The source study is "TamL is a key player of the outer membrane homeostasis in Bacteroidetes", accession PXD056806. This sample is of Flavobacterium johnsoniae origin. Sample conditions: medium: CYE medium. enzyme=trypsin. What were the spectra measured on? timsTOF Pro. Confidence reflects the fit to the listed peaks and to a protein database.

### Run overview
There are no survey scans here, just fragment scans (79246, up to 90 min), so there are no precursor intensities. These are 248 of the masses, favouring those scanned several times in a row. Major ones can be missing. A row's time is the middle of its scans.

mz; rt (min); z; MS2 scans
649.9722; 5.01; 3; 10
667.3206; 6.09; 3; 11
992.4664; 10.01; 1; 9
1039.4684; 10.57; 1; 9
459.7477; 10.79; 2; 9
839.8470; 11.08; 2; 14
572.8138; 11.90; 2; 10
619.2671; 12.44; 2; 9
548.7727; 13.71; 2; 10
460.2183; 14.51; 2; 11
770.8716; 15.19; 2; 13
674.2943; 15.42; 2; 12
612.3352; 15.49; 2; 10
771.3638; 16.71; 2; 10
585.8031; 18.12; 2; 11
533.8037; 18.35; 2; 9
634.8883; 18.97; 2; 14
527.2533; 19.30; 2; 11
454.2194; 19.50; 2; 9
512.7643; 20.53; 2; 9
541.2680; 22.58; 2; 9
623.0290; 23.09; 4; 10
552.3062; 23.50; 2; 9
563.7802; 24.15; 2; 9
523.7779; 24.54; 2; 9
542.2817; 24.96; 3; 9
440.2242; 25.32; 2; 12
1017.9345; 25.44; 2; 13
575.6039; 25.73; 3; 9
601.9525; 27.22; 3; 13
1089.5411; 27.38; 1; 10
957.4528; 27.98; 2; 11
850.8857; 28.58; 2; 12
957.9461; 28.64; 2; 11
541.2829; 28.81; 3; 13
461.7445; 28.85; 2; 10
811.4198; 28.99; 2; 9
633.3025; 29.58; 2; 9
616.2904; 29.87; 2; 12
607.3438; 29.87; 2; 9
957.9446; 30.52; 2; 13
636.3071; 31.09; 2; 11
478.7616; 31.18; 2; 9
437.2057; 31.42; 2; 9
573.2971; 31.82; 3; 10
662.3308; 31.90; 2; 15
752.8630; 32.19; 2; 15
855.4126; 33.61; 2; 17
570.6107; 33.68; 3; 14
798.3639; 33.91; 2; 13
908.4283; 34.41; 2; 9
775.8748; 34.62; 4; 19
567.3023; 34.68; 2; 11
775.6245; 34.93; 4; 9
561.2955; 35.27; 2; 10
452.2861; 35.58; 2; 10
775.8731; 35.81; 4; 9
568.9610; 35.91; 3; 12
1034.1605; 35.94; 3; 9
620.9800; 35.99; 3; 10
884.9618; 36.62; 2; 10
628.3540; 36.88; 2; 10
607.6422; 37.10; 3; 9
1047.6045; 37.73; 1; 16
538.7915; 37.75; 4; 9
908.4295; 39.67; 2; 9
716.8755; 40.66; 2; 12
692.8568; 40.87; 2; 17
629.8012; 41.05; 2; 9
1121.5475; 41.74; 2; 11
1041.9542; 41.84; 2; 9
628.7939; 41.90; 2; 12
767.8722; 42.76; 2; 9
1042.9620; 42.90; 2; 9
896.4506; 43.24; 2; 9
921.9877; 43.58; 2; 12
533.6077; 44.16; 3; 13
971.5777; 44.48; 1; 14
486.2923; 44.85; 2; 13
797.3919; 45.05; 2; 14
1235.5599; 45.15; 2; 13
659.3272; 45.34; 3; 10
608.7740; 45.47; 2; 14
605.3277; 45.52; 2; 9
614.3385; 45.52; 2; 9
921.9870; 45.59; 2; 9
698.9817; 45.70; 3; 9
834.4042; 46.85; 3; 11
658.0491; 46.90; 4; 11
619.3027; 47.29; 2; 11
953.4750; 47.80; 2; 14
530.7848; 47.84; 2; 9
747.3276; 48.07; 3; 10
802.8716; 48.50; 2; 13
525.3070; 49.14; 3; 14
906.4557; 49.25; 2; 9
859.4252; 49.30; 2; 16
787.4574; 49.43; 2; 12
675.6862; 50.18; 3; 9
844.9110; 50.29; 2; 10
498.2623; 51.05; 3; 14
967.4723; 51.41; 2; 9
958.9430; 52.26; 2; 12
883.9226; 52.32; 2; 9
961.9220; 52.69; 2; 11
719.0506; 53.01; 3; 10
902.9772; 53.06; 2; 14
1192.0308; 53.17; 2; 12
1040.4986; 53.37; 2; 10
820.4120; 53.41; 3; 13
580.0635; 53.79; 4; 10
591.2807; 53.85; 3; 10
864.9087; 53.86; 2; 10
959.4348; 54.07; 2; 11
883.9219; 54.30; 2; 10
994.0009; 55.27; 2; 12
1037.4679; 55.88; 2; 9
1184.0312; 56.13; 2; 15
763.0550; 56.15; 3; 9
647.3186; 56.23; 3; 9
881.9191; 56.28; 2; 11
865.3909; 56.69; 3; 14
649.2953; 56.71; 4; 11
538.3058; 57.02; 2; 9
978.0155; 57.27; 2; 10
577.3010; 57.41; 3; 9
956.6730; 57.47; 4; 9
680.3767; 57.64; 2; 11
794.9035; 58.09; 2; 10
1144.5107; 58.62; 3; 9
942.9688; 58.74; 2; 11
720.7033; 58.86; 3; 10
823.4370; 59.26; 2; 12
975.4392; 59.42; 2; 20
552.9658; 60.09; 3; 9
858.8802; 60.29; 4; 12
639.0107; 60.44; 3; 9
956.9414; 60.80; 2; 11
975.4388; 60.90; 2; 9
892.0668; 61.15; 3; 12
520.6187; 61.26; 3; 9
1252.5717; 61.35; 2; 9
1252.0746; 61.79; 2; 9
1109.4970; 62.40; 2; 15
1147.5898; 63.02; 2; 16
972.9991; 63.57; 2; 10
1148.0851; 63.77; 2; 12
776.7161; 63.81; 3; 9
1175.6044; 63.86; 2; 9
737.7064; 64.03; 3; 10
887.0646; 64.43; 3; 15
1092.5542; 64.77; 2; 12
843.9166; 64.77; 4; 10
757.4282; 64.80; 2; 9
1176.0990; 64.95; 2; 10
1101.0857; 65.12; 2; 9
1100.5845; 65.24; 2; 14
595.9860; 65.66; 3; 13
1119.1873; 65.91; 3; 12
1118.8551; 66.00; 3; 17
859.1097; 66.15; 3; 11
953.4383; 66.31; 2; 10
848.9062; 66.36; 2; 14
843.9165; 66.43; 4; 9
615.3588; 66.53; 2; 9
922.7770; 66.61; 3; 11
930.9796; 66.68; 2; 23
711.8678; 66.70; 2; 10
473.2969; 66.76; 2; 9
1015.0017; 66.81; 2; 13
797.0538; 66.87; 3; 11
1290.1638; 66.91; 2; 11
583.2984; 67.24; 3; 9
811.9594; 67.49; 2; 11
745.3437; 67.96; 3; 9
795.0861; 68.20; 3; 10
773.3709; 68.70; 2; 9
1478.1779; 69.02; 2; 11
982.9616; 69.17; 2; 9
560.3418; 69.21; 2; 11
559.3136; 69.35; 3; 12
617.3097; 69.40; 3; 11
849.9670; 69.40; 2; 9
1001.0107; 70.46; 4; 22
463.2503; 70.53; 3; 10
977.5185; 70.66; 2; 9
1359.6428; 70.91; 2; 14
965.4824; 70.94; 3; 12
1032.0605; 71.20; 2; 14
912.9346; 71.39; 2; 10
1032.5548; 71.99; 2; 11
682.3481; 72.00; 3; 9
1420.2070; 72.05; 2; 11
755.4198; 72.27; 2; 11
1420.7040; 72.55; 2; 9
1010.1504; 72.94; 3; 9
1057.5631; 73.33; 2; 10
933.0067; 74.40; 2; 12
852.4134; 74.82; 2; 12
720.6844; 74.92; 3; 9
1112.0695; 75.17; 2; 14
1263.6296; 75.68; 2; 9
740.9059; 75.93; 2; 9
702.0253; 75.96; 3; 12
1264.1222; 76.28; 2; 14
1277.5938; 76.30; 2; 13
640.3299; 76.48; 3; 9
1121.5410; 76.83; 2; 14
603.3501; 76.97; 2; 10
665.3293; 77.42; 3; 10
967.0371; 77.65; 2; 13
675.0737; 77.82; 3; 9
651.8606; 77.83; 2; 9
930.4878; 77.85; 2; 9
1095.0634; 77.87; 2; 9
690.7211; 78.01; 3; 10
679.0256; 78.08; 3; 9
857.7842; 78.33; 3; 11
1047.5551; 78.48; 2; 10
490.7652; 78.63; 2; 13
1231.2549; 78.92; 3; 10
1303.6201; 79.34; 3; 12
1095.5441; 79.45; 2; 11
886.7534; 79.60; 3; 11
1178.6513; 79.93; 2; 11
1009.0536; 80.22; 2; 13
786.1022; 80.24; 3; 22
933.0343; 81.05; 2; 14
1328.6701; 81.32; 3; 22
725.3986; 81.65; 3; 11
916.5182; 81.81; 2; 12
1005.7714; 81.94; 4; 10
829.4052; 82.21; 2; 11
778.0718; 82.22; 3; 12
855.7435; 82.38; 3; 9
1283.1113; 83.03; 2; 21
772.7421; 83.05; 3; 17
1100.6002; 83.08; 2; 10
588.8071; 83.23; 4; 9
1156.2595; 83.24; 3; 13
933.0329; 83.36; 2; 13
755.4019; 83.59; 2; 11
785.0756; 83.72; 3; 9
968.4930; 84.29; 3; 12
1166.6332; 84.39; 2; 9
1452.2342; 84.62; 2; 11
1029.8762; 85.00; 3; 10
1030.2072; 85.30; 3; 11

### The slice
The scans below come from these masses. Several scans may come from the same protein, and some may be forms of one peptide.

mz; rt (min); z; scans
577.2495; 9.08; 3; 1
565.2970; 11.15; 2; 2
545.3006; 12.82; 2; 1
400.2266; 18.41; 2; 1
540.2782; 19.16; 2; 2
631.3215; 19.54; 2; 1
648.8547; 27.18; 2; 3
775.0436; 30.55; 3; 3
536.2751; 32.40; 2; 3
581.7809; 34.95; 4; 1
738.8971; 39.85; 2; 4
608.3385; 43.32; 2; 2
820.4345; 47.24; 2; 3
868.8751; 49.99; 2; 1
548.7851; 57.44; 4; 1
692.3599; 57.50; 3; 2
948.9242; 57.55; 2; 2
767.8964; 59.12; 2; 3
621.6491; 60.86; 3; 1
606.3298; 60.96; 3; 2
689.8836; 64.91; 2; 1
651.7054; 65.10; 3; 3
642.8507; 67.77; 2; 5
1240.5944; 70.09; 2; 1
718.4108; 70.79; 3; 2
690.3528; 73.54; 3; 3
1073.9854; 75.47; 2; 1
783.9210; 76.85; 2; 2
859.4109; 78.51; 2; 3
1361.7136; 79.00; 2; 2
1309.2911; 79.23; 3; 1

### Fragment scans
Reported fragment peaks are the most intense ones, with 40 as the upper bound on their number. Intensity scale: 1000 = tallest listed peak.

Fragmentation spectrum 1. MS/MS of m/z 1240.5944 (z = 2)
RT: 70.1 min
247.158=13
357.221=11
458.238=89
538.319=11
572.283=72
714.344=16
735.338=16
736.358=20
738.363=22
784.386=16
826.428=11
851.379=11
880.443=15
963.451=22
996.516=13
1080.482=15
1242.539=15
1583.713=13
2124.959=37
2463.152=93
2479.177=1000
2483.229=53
Explained peaks: 458.238 is y4, 572.283 is y5, 735.338 is y6, 738.363 is b7-17, 826.428 is b8, 880.443 is b9-17, 963.451 is y8, 2479.177 is precursor
Ranked matches:
1) LLEINDGAAVQNYDLDYNPDAR selected as M+1 (confidence 0.15)
2) LLEINDGAAVQN(deam)YDLDYNPDAR (confidence 0.15)
3) LLEINDGAAVQ(deam)NYDLDYNPDAR (confidence 0.15)
From: Hypothetical lipoprotein (Fjoh_2891, A5FFW4), if the peptide is right

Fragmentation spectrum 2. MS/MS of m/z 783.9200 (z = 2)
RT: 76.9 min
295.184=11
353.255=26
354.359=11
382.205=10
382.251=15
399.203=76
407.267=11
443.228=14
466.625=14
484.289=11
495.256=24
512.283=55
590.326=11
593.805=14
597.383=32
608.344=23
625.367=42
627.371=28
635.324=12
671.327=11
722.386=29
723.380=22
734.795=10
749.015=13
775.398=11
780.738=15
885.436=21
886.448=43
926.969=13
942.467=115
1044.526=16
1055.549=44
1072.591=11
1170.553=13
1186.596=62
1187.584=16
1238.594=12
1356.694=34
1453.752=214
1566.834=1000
Explained peaks: nothing assigned
Ranked matches: unidentified

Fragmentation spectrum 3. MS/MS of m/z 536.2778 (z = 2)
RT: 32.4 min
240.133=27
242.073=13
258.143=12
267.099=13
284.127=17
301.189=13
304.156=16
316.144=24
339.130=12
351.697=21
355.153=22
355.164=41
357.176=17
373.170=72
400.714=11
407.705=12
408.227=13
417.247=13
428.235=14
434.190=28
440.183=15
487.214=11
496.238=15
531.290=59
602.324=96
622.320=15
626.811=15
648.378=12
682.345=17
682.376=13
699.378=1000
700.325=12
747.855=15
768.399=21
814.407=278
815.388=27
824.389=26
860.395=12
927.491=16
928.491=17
Explained peaks: 240.133 is b3-18, 258.143 is b3, 304.156 is y2, 355.164 is b4-18, 357.176 is int(NIE), 373.170 is b4, 407.705 is y7^2, 417.247 is y3, 531.290 is y4, 602.324 is y5, 682.345 is y6-17, 699.378 is y6, 768.399 is b8, 814.407 is y7, 927.491 is y8, 928.491 is y8 isotope
Ranked matches:
1) GSLDPANIER (confidence 0.99)
From: TonB-dependent siderophore receptor (Fjoh_2282, A5FHK9)

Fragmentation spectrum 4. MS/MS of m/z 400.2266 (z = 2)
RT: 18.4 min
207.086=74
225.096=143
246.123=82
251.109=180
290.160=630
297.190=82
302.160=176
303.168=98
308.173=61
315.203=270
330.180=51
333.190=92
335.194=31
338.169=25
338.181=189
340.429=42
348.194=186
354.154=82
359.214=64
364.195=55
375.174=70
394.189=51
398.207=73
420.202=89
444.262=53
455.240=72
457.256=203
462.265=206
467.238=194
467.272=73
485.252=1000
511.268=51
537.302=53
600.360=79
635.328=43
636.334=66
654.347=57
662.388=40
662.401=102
Explained peaks: 207.086 is b2-18, 225.096 is b2, 297.190 is y3-18, 315.203 is y3, 338.181 is b3, 444.262 is y4-18, 457.256 is a4, 462.265 is y4, 467.238 is b4-18, 485.252 is b4, 635.328 is b6-18, 662.388 is y6
Ranked matches:
1) HSIFPAK (confidence 0.95)
From: Glutamate synthase domain-containing protein 2 (SAMN05444388_105155, A0A1M5NX10)

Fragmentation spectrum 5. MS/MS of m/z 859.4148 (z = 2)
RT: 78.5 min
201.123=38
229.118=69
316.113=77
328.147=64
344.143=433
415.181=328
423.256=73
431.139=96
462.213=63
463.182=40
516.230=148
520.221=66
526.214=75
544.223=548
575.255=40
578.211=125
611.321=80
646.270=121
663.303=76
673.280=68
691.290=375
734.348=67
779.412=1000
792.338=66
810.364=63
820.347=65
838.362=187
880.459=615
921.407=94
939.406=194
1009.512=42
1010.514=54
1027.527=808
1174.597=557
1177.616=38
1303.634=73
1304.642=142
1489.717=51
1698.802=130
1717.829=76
Explained peaks: 201.123 is a2, 229.118 is b2, 316.113 is int(DAE), 344.143 is b3, 415.181 is b4, 423.256 is y3, 463.182 is int(DAEF), 516.230 is a5, 520.221 is int(PAGMY), 526.214 is b5-18, 544.223 is b5, 611.321 is y5, 673.280 is b6-18, 691.290 is b6, 779.412 is y7, 810.364 is a7, 820.347 is b7-18, 838.362 is b7, 880.459 is y8, 921.407 is b8-18, 939.406 is b8, 1009.512 is y9-18, 1027.527 is y9, 1174.597 is y10, 1303.634 is y11
Ranked matches:
1) DLDAEFFTPAGMYIK (confidence 0.99)
From: Hypothetical lipoprotein (Fjoh_2891, A5FFW4)

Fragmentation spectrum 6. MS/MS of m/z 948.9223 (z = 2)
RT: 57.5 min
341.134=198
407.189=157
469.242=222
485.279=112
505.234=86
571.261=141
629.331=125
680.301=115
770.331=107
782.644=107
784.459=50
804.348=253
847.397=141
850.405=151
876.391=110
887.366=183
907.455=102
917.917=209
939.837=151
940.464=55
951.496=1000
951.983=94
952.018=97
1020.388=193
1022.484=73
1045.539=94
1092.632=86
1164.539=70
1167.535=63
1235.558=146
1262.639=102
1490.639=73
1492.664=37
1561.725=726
Explained peaks: 407.189 is y3, 680.301 is y5, 804.348 is b8, 850.405 is y7, 907.455 is y8, 1022.484 is y9, 1164.539 is y11, 1235.558 is y12, 1490.639 is b15, 1561.725 is y15
Ranked matches:
1) GYDPQTAAADGGIC(cam)IMEK (confidence 0.99)
From: RagB/SusD domain protein (Fjoh_3801, A5FDB1)

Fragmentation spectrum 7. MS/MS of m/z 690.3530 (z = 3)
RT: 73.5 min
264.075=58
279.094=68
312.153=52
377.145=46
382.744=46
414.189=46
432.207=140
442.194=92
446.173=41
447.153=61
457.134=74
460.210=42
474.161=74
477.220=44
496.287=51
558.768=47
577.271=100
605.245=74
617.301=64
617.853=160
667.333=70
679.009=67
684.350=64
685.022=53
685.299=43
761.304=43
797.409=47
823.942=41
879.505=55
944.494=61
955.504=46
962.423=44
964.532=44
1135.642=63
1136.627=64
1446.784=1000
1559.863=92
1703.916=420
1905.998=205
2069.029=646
Explained peaks: nothing assigned
Ranked matches: unknown

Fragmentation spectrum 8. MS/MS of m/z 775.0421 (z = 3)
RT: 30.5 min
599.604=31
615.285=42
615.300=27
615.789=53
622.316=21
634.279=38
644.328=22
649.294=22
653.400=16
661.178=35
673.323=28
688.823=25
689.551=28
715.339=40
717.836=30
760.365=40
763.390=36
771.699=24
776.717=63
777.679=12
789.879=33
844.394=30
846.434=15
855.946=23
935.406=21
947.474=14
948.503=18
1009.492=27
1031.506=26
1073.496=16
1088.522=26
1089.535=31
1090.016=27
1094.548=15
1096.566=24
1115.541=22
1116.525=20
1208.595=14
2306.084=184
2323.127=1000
Explained peaks: 615.300 is b11^2, 644.328 is y6, 673.323 is y12^2, 688.823 is b12^2, 789.879 is b14^2, 846.434 is y8, 947.474 is y9, 1031.506 is y19^2, 1088.522 is y20^2, 1094.548 is y10, 1115.541 is b10, 1208.595 is y11, 2323.127 is precursor
Ranked matches:
1) FNGGRPSVYHNFTTTPNNTAK (confidence 0.90)
From: Hypothetical lipoprotein (Fjoh_2891, A5FFW4)

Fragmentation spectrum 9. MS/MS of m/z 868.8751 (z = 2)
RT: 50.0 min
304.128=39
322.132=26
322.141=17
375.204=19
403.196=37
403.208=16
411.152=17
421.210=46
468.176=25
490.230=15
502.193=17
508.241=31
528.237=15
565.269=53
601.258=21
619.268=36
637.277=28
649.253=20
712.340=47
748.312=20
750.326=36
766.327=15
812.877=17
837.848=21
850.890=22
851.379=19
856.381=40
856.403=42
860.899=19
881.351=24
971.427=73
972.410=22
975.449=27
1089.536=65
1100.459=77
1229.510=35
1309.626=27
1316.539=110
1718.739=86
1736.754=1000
Explained peaks: 304.128 is b3-18, 322.141 is b3, 403.196 is b4-18, 421.210 is b4, 490.230 is b5-18, 508.241 is b5, 565.269 is y4, 619.268 is b6-18, 637.277 is b6, 712.340 is y5, 748.312 is b7-18, 750.326 is y13-17^2, 766.327 is b7, 856.403 is y7, 881.351 is b8, 971.427 is y8, 1100.459 is y9, 1229.510 is y10, 1316.539 is y11, 1736.754 is precursor
Ranked matches:
1) YGTVSEEDGSFEFNR (confidence 0.99)
From: TonB-dependent siderophore receptor (Fjoh_2282, A5FHK9)

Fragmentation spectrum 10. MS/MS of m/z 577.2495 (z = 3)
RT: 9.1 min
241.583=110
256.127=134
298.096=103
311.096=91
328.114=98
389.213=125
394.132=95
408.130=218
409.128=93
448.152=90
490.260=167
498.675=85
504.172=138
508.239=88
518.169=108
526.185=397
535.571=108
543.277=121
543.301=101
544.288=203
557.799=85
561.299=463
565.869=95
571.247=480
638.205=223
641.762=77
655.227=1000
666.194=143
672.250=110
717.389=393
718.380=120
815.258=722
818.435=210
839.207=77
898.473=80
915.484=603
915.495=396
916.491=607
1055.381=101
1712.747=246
Explained peaks: 256.127 is int(PTG), 298.096 is b2, 328.114 is b5^2, 389.213 is y3, 394.132 is b3-18, 408.130 is b6^2, 448.152 is b7-17^2, 490.260 is y4, 498.675 is b8-17^2, 518.169 is int(NNEC(cam)), 526.185 is b4, 561.299 is y5, 571.247 is precursor-18^3, 638.205 is b5-17, 655.227 is b5, 717.389 is y7, 815.258 is b6, 818.435 is y8, 898.473 is y9-17, 915.484 is y9, 916.491 is y9 isotope
Ranked matches:
1) C(cam)HNNEC(cam)PTGVATQNK (confidence 0.99)
From: Glutamate synthase domain-containing protein 2 (SAMN05444388_105155, A0A1M5NX10)

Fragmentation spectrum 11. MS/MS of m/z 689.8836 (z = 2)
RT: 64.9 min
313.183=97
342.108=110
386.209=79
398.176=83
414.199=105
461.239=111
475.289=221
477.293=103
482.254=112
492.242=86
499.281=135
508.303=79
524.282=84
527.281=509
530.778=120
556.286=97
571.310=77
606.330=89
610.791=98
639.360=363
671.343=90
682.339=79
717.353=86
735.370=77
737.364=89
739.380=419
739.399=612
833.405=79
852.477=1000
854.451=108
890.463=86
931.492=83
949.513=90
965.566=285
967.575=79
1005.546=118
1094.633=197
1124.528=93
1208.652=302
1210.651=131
Explained peaks: 414.199 is b4, 475.289 is y4, 492.242 is int(YTLN), 527.281 is b5, 739.399 is y6, 852.477 is y7, 965.566 is y8, 1208.652 is y10
Ranked matches:
1) AVDQLITYTLNK (confidence 0.90)
From: Uridine phosphorylase (Fjoh_2837, A5FG12)

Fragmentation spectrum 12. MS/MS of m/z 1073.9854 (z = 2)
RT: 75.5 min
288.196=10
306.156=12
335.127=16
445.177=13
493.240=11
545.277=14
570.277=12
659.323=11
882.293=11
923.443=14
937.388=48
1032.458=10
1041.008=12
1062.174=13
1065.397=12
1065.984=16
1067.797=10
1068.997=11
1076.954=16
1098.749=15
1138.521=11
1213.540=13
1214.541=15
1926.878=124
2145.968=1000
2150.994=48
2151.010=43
Explained peaks: 306.156 is y2, 545.277 is b5, 659.323 is b6, 937.388 is y7, 1032.458 is y8-18, 1213.540 is y9, 1214.541 is y9 isotope, 1926.878 is y15
Ranked matches:
1) GYPINNFQYLSDDQWMR (confidence 0.90)
From: RagB/SusD domain protein (Fjoh_3801, A5FDB1)

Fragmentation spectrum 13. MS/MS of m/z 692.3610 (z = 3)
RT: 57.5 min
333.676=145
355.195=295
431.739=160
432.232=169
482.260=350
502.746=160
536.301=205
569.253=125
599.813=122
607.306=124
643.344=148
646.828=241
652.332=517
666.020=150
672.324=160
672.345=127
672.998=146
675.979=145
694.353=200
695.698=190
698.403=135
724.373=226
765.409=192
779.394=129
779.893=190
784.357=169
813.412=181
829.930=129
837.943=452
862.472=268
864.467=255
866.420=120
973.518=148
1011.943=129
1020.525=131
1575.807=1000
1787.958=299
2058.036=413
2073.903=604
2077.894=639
Explained peaks: 431.739 is y7^2, 482.260 is b5-18, 607.306 is b11^2, 646.828 is b12-18^2, 652.332 is y5, 724.373 is y12^2, 765.409 is y6, 779.394 is y13-18^2, 779.893 is y13-17^2, 837.943 is y14^2, 862.472 is y7, 973.518 is y17^2, 1575.807 is y13, 1787.958 is y15
Ranked matches:
1) EGTIVQIDKNDPIYNVEK (confidence 0.90)
From: tRNA-specific 2-thiouridylase MnmA (mnmA, A5FHA9)

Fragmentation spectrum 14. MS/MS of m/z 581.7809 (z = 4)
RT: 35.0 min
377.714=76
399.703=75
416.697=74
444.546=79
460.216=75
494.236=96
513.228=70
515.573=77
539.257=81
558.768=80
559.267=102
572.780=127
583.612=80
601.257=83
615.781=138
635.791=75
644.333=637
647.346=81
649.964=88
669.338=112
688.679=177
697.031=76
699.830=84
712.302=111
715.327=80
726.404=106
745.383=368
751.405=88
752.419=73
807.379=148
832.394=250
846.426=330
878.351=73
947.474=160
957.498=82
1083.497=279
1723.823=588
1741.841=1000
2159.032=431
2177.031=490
Compared with scan 8, the neutral mass is about 0.99 Da heavier. Recurring here: scan 8's y6, y8 and y9. Moved by the same mass, divided by the ion's charge: scan 8's b11^2 to 615.781.
Explained peaks: 539.257 is y10-17^2, 558.768 is b10^2, 559.267 is b10^2 isotope, 615.781 is b11^2, 644.333 is y6, 745.383 is y7, 846.426 is y8, 947.474 is y9, 2159.032 is y20-18, 2177.031 is y20
Ranked matches:
1) FN(deam)GGRPSVYHNFTTTPNNTAK (confidence 0.85)
From: Hypothetical lipoprotein (Fjoh_2891, A5FFW4)

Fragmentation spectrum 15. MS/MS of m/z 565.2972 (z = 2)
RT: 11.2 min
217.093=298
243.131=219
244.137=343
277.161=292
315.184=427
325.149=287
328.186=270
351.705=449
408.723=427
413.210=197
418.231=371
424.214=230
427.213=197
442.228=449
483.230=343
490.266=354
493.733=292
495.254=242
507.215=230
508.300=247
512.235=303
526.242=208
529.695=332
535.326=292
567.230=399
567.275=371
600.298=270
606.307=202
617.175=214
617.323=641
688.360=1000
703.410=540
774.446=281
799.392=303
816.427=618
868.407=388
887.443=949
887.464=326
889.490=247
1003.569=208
Explained peaks: 243.131 is b2, 418.231 is y4, 424.214 is b4-18, 442.228 is b4, 495.254 is b5-18, 600.298 is y6-17, 617.323 is y6, 688.360 is y7, 799.392 is y8-17, 816.427 is y8, 887.464 is y9
Ranked matches:
1) EIAQAQAAAEK (confidence 0.99)
From: RagB/SusD domain protein (Fjoh_3801, A5FDB1)

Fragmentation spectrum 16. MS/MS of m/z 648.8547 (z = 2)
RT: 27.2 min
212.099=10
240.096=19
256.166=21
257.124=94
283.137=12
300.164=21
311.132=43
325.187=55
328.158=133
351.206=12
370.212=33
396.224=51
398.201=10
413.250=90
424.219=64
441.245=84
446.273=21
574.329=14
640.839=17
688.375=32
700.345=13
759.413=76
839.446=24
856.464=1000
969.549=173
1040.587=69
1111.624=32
Explained peaks: 240.096 is b3-17, 256.166 is int(AAL), 257.124 is b3, 311.132 is b4-17, 328.158 is b4, 370.212 is int(NAAL), 396.224 is int(LPAN), 413.250 is a5, 424.219 is b5-17, 441.245 is b5, 446.273 is y4, 574.329 is y5, 688.375 is y6, 759.413 is y7, 839.446 is y8-17, 856.464 is y8, 969.549 is y9, 1040.587 is y10, 1111.624 is y11
Ranked matches:
1) ANAALPANQSIAR (confidence 0.99)
From: Hypothetical lipoprotein (Fjoh_2891, A5FFW4)

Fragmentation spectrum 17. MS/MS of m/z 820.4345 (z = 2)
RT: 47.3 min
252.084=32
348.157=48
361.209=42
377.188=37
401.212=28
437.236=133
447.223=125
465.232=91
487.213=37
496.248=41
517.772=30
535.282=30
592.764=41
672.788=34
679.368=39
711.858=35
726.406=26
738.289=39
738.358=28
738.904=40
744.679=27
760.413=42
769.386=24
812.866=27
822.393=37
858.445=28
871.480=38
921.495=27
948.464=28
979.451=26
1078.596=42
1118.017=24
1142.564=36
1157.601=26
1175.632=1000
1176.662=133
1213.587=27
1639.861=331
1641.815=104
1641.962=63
Explained peaks: 348.157 is b3-18, 447.223 is b4-18, 465.232 is b4, 535.282 is y4-18, 679.368 is y12-18^2, 738.904 is y13^2, 769.386 is y6, 871.480 is b8, 1078.596 is y9, 1157.601 is y10-18, 1175.632 is y10, 1639.861 is precursor
Ranked matches:
1) YTTVPPVITDDYKK (confidence 0.90)
From: Hypothetical lipoprotein (Fjoh_2891, A5FFW4)

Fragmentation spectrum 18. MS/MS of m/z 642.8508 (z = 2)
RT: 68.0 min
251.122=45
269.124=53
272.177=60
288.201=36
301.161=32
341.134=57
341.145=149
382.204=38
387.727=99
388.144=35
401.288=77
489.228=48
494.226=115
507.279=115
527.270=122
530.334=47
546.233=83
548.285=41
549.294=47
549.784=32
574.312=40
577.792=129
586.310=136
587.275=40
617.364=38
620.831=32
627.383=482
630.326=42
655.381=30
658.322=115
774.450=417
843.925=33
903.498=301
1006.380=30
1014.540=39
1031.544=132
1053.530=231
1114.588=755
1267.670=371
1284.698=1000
Explained peaks: 288.201 is y2, 401.288 is y3, 530.334 is y4, 548.285 is y10-17^2, 627.383 is y5
Ranked matches:
1) TAAADDLPEIIR (confidence 0.90)
From: Ribosomal protein S18 acetylase RimI (SAMN05444388_12022, A0A1M5VV37)

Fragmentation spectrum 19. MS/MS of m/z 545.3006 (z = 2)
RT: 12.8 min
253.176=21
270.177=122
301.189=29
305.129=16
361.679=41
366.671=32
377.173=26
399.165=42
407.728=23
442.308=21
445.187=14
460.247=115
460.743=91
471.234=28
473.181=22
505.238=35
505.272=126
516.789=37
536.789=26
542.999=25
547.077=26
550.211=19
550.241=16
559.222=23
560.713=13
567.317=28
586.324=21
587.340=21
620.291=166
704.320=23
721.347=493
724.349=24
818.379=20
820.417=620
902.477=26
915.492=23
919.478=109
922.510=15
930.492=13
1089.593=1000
Explained peaks: 270.177 is b3, 377.173 is y3, 460.247 is y8^2, 505.272 is y4, 516.789 is y9^2, 536.789 is precursor-17^2, 567.317 is b6-18, 620.291 is y5, 704.320 is y6-17, 721.347 is y6, 820.417 is y7, 915.492 is b9, 919.478 is y8, 1089.593 is precursor
Ranked matches:
1) GLVVTDKSDR (confidence 0.99)
From: Glutamate synthase domain-containing protein 2 (SAMN05444388_105155, A0A1M5NX10)

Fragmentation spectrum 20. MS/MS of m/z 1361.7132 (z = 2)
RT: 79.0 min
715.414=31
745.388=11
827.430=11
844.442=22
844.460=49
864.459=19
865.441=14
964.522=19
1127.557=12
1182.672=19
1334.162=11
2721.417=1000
Explained peaks: nothing assigned
Ranked matches: unidentified

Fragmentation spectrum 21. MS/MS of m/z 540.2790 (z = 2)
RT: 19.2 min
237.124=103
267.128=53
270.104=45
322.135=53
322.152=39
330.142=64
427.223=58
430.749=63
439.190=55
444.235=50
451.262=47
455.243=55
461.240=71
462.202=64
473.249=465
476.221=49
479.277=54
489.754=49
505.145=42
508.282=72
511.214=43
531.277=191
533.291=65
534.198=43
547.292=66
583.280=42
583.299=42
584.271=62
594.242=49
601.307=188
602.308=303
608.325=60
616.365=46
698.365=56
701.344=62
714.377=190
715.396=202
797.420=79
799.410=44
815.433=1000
Explained peaks: 237.124 is y4^2, 455.243 is y4-18, 461.240 is b4-18, 473.249 is y4, 489.754 is y8^2, 531.277 is precursor-18^2, 583.299 is y5-18, 584.271 is y5-17, 601.307 is y5, 714.377 is y6, 797.420 is y7-18, 815.433 is y7
Ranked matches:
1) TYTLQPNSR (confidence 0.99)
From: RagB/SusD domain protein (Fjoh_3801, A5FDB1)

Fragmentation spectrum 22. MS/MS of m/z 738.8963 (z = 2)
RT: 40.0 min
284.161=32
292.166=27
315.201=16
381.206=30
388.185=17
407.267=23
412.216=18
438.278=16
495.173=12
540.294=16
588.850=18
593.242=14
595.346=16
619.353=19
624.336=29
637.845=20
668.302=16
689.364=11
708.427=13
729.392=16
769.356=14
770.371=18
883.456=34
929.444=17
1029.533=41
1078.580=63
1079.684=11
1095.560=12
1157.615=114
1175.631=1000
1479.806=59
Explained peaks: 284.161 is b3-18, 292.166 is int(YK), 407.267 is int(PPVI), 438.278 is y3, 495.173 is int(TDDY), 595.346 is b6, 637.845 is y11^2, 708.427 is b7, 1078.580 is y9, 1157.615 is y10-18, 1175.631 is y10
Ranked matches:
1) TTVPPVITDDYKK (confidence 0.99)
From: Hypothetical lipoprotein (Fjoh_2891, A5FFW4)

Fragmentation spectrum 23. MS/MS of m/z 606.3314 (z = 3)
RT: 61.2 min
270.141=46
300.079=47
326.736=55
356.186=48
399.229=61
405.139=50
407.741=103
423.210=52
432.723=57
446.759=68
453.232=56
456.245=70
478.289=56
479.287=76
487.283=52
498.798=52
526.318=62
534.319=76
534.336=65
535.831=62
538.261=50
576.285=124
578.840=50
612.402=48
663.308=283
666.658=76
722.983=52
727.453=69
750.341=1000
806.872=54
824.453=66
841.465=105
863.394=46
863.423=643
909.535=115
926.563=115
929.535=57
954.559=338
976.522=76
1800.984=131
Explained peaks: 356.186 is b6-17^2, 423.210 is y8-18^2, 456.245 is int(LNDL), 534.319 is b9^2, 576.285 is y5, 663.308 is y6, 750.341 is y7, 824.453 is b7-17, 841.465 is b7, 863.423 is y8, 926.563 is a8, 954.559 is b8, 976.522 is y9
Ranked matches:
1) KKELNDLLLSSADGWK (confidence 0.90)
From: Hypothetical lipoprotein (Fjoh_2891, A5FFW4)

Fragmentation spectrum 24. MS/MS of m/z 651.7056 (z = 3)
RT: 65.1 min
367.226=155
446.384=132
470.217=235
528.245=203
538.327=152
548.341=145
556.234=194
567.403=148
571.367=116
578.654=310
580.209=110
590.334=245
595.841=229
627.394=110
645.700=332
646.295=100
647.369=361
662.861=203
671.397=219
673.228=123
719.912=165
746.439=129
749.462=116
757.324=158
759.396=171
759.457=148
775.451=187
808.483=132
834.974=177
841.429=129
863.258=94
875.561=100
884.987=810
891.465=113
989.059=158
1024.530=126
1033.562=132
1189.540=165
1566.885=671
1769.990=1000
Explained peaks: nothing assigned
Ranked matches: unassigned

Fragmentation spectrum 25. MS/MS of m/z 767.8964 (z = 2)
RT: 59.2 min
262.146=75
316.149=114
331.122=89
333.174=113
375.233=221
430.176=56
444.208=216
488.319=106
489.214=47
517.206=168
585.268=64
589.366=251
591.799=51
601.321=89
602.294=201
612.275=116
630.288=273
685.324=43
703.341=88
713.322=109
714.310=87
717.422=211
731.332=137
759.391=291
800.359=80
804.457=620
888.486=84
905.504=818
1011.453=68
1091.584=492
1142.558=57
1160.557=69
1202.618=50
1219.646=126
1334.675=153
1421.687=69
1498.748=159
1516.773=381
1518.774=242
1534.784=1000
Explained peaks: 262.146 is y2, 316.149 is b3, 331.122 is int(SDQ), 375.233 is y3, 444.208 is b4, 488.319 is y4, 517.206 is int(SDQW), 589.366 is y5, 601.321 is y10-18^2, 602.294 is a5, 612.275 is b5-18, 630.288 is b5, 703.341 is a6, 713.322 is b6-18, 714.310 is b6-17, 717.422 is y6, 731.332 is b6, 759.391 is precursor-17^2, 800.359 is b7-18, 804.457 is y7, 888.486 is y8-17, 905.504 is y8, 1091.584 is y9, 1142.558 is b10-18, 1160.557 is b10, 1202.618 is y10-17, 1219.646 is y10, 1334.675 is y11, 1421.687 is y12, 1534.784 is precursor
Ranked matches:
1) ISDQWTSQTILSR (confidence 0.99)
From: TonB-dependent siderophore receptor (Fjoh_2282, A5FHK9)

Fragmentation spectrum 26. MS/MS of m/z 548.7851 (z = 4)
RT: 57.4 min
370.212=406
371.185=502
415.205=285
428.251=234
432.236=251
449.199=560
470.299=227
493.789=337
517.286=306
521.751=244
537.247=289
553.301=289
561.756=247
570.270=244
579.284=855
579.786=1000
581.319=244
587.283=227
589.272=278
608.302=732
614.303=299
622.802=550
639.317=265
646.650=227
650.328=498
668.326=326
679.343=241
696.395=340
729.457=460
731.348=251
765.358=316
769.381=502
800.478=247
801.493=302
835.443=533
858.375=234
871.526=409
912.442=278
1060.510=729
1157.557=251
Explained peaks: 521.751 is y10-18^2, 579.284 is y11^2, 579.786 is y11^2 isotope, 622.802 is y12^2, 668.326 is y6, 679.343 is y13^2, 769.381 is y7, 835.443 is b8, 1060.510 is y10, 1157.557 is y11
Ranked matches:
1) GVVPHTMILSPPGHTAFSDTK (confidence 0.90)
From: Glutamate synthase domain-containing protein 2 (SAMN05444388_105155, A0A1M5NX10)

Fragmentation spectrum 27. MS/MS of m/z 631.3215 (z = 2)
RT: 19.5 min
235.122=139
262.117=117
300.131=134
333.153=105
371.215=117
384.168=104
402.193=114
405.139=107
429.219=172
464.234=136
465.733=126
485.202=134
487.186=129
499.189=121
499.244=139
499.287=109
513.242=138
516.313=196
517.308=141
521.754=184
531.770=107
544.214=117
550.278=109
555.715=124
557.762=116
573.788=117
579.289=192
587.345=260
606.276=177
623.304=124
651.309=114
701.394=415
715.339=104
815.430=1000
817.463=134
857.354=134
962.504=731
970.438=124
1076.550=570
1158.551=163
Explained peaks: 262.117 is int(NF), 300.131 is b3, 333.153 is int(ANF), 499.287 is y4-17, 516.313 is y4, 544.214 is b5-17, 587.345 is y5, 701.394 is y6, 815.430 is y7, 857.354 is b8-17, 962.504 is y8, 1076.550 is y9
Ranked matches:
1) NANFNNAQQLK (confidence 0.99)
From: Uncharacterized protein (Fjoh_0144, A5FNP3)

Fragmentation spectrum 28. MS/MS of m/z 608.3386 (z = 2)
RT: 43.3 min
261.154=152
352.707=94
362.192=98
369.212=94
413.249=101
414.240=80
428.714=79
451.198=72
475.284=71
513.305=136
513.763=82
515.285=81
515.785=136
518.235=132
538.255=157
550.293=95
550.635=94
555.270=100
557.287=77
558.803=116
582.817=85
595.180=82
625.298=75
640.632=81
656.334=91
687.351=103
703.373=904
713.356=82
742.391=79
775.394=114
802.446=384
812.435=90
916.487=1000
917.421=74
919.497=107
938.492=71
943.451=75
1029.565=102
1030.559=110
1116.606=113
Explained peaks: 261.154 is y2, 414.240 is b4, 475.284 is y4, 513.305 is b5, 515.285 is y9^2, 550.293 is y10-17^2, 558.803 is y10^2, 703.373 is y6, 802.446 is y7, 916.487 is y8, 938.492 is b9-17, 1029.565 is y9, 1030.559 is y9 isotope, 1116.606 is y10
Ranked matches:
1) VSLNVNNITNK (confidence 0.99)
From: TonB-dependent siderophore receptor (Fjoh_2282, A5FHK9)

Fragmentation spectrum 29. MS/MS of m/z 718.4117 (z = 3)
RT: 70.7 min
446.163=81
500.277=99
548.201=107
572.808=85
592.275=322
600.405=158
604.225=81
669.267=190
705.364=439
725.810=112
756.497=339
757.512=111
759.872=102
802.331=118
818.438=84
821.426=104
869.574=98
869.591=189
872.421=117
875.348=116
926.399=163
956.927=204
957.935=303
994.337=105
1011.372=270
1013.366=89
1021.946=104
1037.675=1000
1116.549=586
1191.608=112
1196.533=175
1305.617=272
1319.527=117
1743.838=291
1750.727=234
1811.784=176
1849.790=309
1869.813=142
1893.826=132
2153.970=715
Explained peaks: 600.405 is y5, 756.497 is y7, 869.574 is y8, 1037.675 is y10, 1116.549 is b11
Ranked matches:
1) IKGNITTSDGEPAIGVNIILK (confidence 0.60)
From: TonB-dependent siderophore receptor (Fjoh_2282, A5FHK9), if the peptide is right

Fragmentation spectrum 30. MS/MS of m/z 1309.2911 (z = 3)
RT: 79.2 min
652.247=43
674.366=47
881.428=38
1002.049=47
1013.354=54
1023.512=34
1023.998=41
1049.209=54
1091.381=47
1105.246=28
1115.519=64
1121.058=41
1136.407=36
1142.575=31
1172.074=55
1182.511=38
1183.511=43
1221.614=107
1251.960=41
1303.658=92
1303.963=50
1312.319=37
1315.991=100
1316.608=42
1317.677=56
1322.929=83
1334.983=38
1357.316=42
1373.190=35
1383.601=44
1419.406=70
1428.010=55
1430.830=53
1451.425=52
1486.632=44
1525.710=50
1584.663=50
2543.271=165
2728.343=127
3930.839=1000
Explained peaks: 1115.519 is b21^2, 1172.074 is b22^2, 1182.511 is y11, 1183.511 is y11 isotope, 1221.614 is b23^2, 1316.608 is y24-17^2, 1383.601 is y13, 1525.710 is y29^2, 2543.271 is b24
Ranked matches:
1) ADLFSDKVTAAASYYDINVANLVTSNPMYSSQGGEAR (confidence 0.60)
From: TonB-dependent siderophore receptor (Fjoh_2282, A5FHK9), if the peptide is right

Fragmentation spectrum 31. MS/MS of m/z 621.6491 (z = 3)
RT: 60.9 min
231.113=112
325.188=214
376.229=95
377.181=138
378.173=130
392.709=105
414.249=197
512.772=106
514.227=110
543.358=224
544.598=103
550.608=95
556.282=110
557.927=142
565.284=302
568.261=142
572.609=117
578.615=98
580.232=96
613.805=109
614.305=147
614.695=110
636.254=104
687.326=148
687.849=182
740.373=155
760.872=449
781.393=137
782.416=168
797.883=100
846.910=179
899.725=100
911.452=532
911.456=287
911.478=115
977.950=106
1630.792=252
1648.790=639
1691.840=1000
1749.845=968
Explained peaks: 325.188 is b3-18, 377.181 is int(TQF), 414.249 is y3-17, 512.772 is y8^2, 556.282 is y9^2, 613.805 is y10^2, 614.305 is y10^2 isotope, 687.326 is y11^2, 760.872 is y12^2, 782.416 is y6, 911.456 is y7, 1630.792 is y13-18, 1648.790 is y13, 1749.845 is y14
Ranked matches:
1) ITQFFDSIEYSTQKR (confidence 0.99)
From: Uridine phosphorylase (Fjoh_2837, A5FG12)

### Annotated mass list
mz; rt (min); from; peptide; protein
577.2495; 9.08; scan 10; C(cam)HNNEC(cam)PTGVATQNK; Glutamate synthase domain-containing protein 2 (A0A1M5NX10)
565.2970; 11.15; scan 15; EIAQAQAAAEK; RagB/SusD domain protein (A5FDB1)
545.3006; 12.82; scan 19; GLVVTDKSDR; Glutamate synthase domain-containing protein 2 (A0A1M5NX10)
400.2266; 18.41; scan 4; HSIFPAK; Glutamate synthase domain-containing protein 2 (A0A1M5NX10)
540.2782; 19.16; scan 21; TYTLQPNSR; RagB/SusD domain protein (A5FDB1)
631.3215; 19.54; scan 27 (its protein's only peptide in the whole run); NANFNNAQQLK; Uncharacterized protein (A5FNP3) (rests on one peptide)
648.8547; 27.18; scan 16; ANAALPANQSIAR; Hypothetical lipoprotein (A5FFW4)
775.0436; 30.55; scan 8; FNGGRPSVYHNFTTTPNNTAK; Hypothetical lipoprotein (A5FFW4)
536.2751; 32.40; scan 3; GSLDPANIER; TonB-dependent siderophore receptor (A5FHK9)
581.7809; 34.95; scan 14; FN(deam)GGRPSVYHNFTTTPNNTAK; Hypothetical lipoprotein (A5FFW4)
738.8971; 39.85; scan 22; TTVPPVITDDYKK; Hypothetical lipoprotein (A5FFW4)
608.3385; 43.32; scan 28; VSLNVNNITNK; TonB-dependent siderophore receptor (A5FHK9)
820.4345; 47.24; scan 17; YTTVPPVITDDYKK; Hypothetical lipoprotein (A5FFW4)
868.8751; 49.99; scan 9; YGTVSEEDGSFEFNR; TonB-dependent siderophore receptor (A5FHK9)
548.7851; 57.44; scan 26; GVVPHTMILSPPGHTAFSDTK; Glutamate synthase domain-containing protein 2 (A0A1M5NX10)
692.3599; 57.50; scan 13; EGTIVQIDKNDPIYNVEK; mnmA
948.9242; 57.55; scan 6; GYDPQTAAADGGIC(cam)IMEK; RagB/SusD domain protein (A5FDB1)
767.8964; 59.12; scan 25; ISDQWTSQTILSR; TonB-dependent siderophore receptor (A5FHK9)
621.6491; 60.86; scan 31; ITQFFDSIEYSTQKR; Uridine phosphorylase (A5FG12)
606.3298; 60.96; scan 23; KKELNDLLLSSADGWK; Hypothetical lipoprotein (A5FFW4)
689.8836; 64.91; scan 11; AVDQLITYTLNK; Uridine phosphorylase (A5FG12)
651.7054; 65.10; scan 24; unknown; -
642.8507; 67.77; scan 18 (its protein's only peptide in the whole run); TAAADDLPEIIR; Ribosomal protein S18 acetylase RimI (A0A1M5VV37) (rests on one peptide)
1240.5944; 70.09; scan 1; LLEINDGAAVQNYDLDYNPDAR selected as M+1 (only a guess); Hypothetical lipoprotein (A5FFW4), if the peptide is right
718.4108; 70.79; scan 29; IKGNITTSDGEPAIGVNIILK (uncertain); TonB-dependent siderophore receptor (A5FHK9), if the peptide is right
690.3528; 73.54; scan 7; unknown; -
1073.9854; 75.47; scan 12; GYPINNFQYLSDDQWMR; RagB/SusD domain protein (A5FDB1)
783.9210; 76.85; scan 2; unknown; -
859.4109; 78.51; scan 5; DLDAEFFTPAGMYIK; Hypothetical lipoprotein (A5FFW4)
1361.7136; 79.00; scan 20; unknown; -
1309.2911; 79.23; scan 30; ADLFSDKVTAAASYYDINVANLVTSNPMYSSQGGEAR (uncertain); TonB-dependent siderophore receptor (A5FHK9), if the peptide is right

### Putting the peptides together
- Scans 3, 9, 25 and 28: 4 peptides of TonB-dependent siderophore receptor (Fjoh_2282, A5FHK9). These scans cover residues 58-72, 213-222, 388-400 and 773-783 of its 809 residues. Scans 29 and 30 may belong here too.
- Scans 4, 10, 19 and 26: 4 peptides of Glutamate synthase domain-containing protein 2 (SAMN05444388_105155, A0A1M5NX10). These scans cover residues 123-129, 265-285, 419-433 and 438-447 of its 504 residues.
- Scans 5, 8, 14, 16, 17, 22 and 23: 6 peptides of Hypothetical lipoprotein (Fjoh_2891, A5FFW4). These scans cover residues 43-58, 284-297, 331-343, 360-380 and 404-418 of its 447 residues. Scan 1 may belong here too.
- Scans 6, 12, 15 and 21: 4 peptides of RagB/SusD domain protein (Fjoh_3801, A5FDB1). These scans cover residues 49-65, 151-168, 226-236 and 439-447 of its 474 residues.
- Scans 11 and 31: 2 peptides of Uridine phosphorylase (Fjoh_2837, A5FG12). These scans cover residues 41-55 and 274-285 of its 289 residues.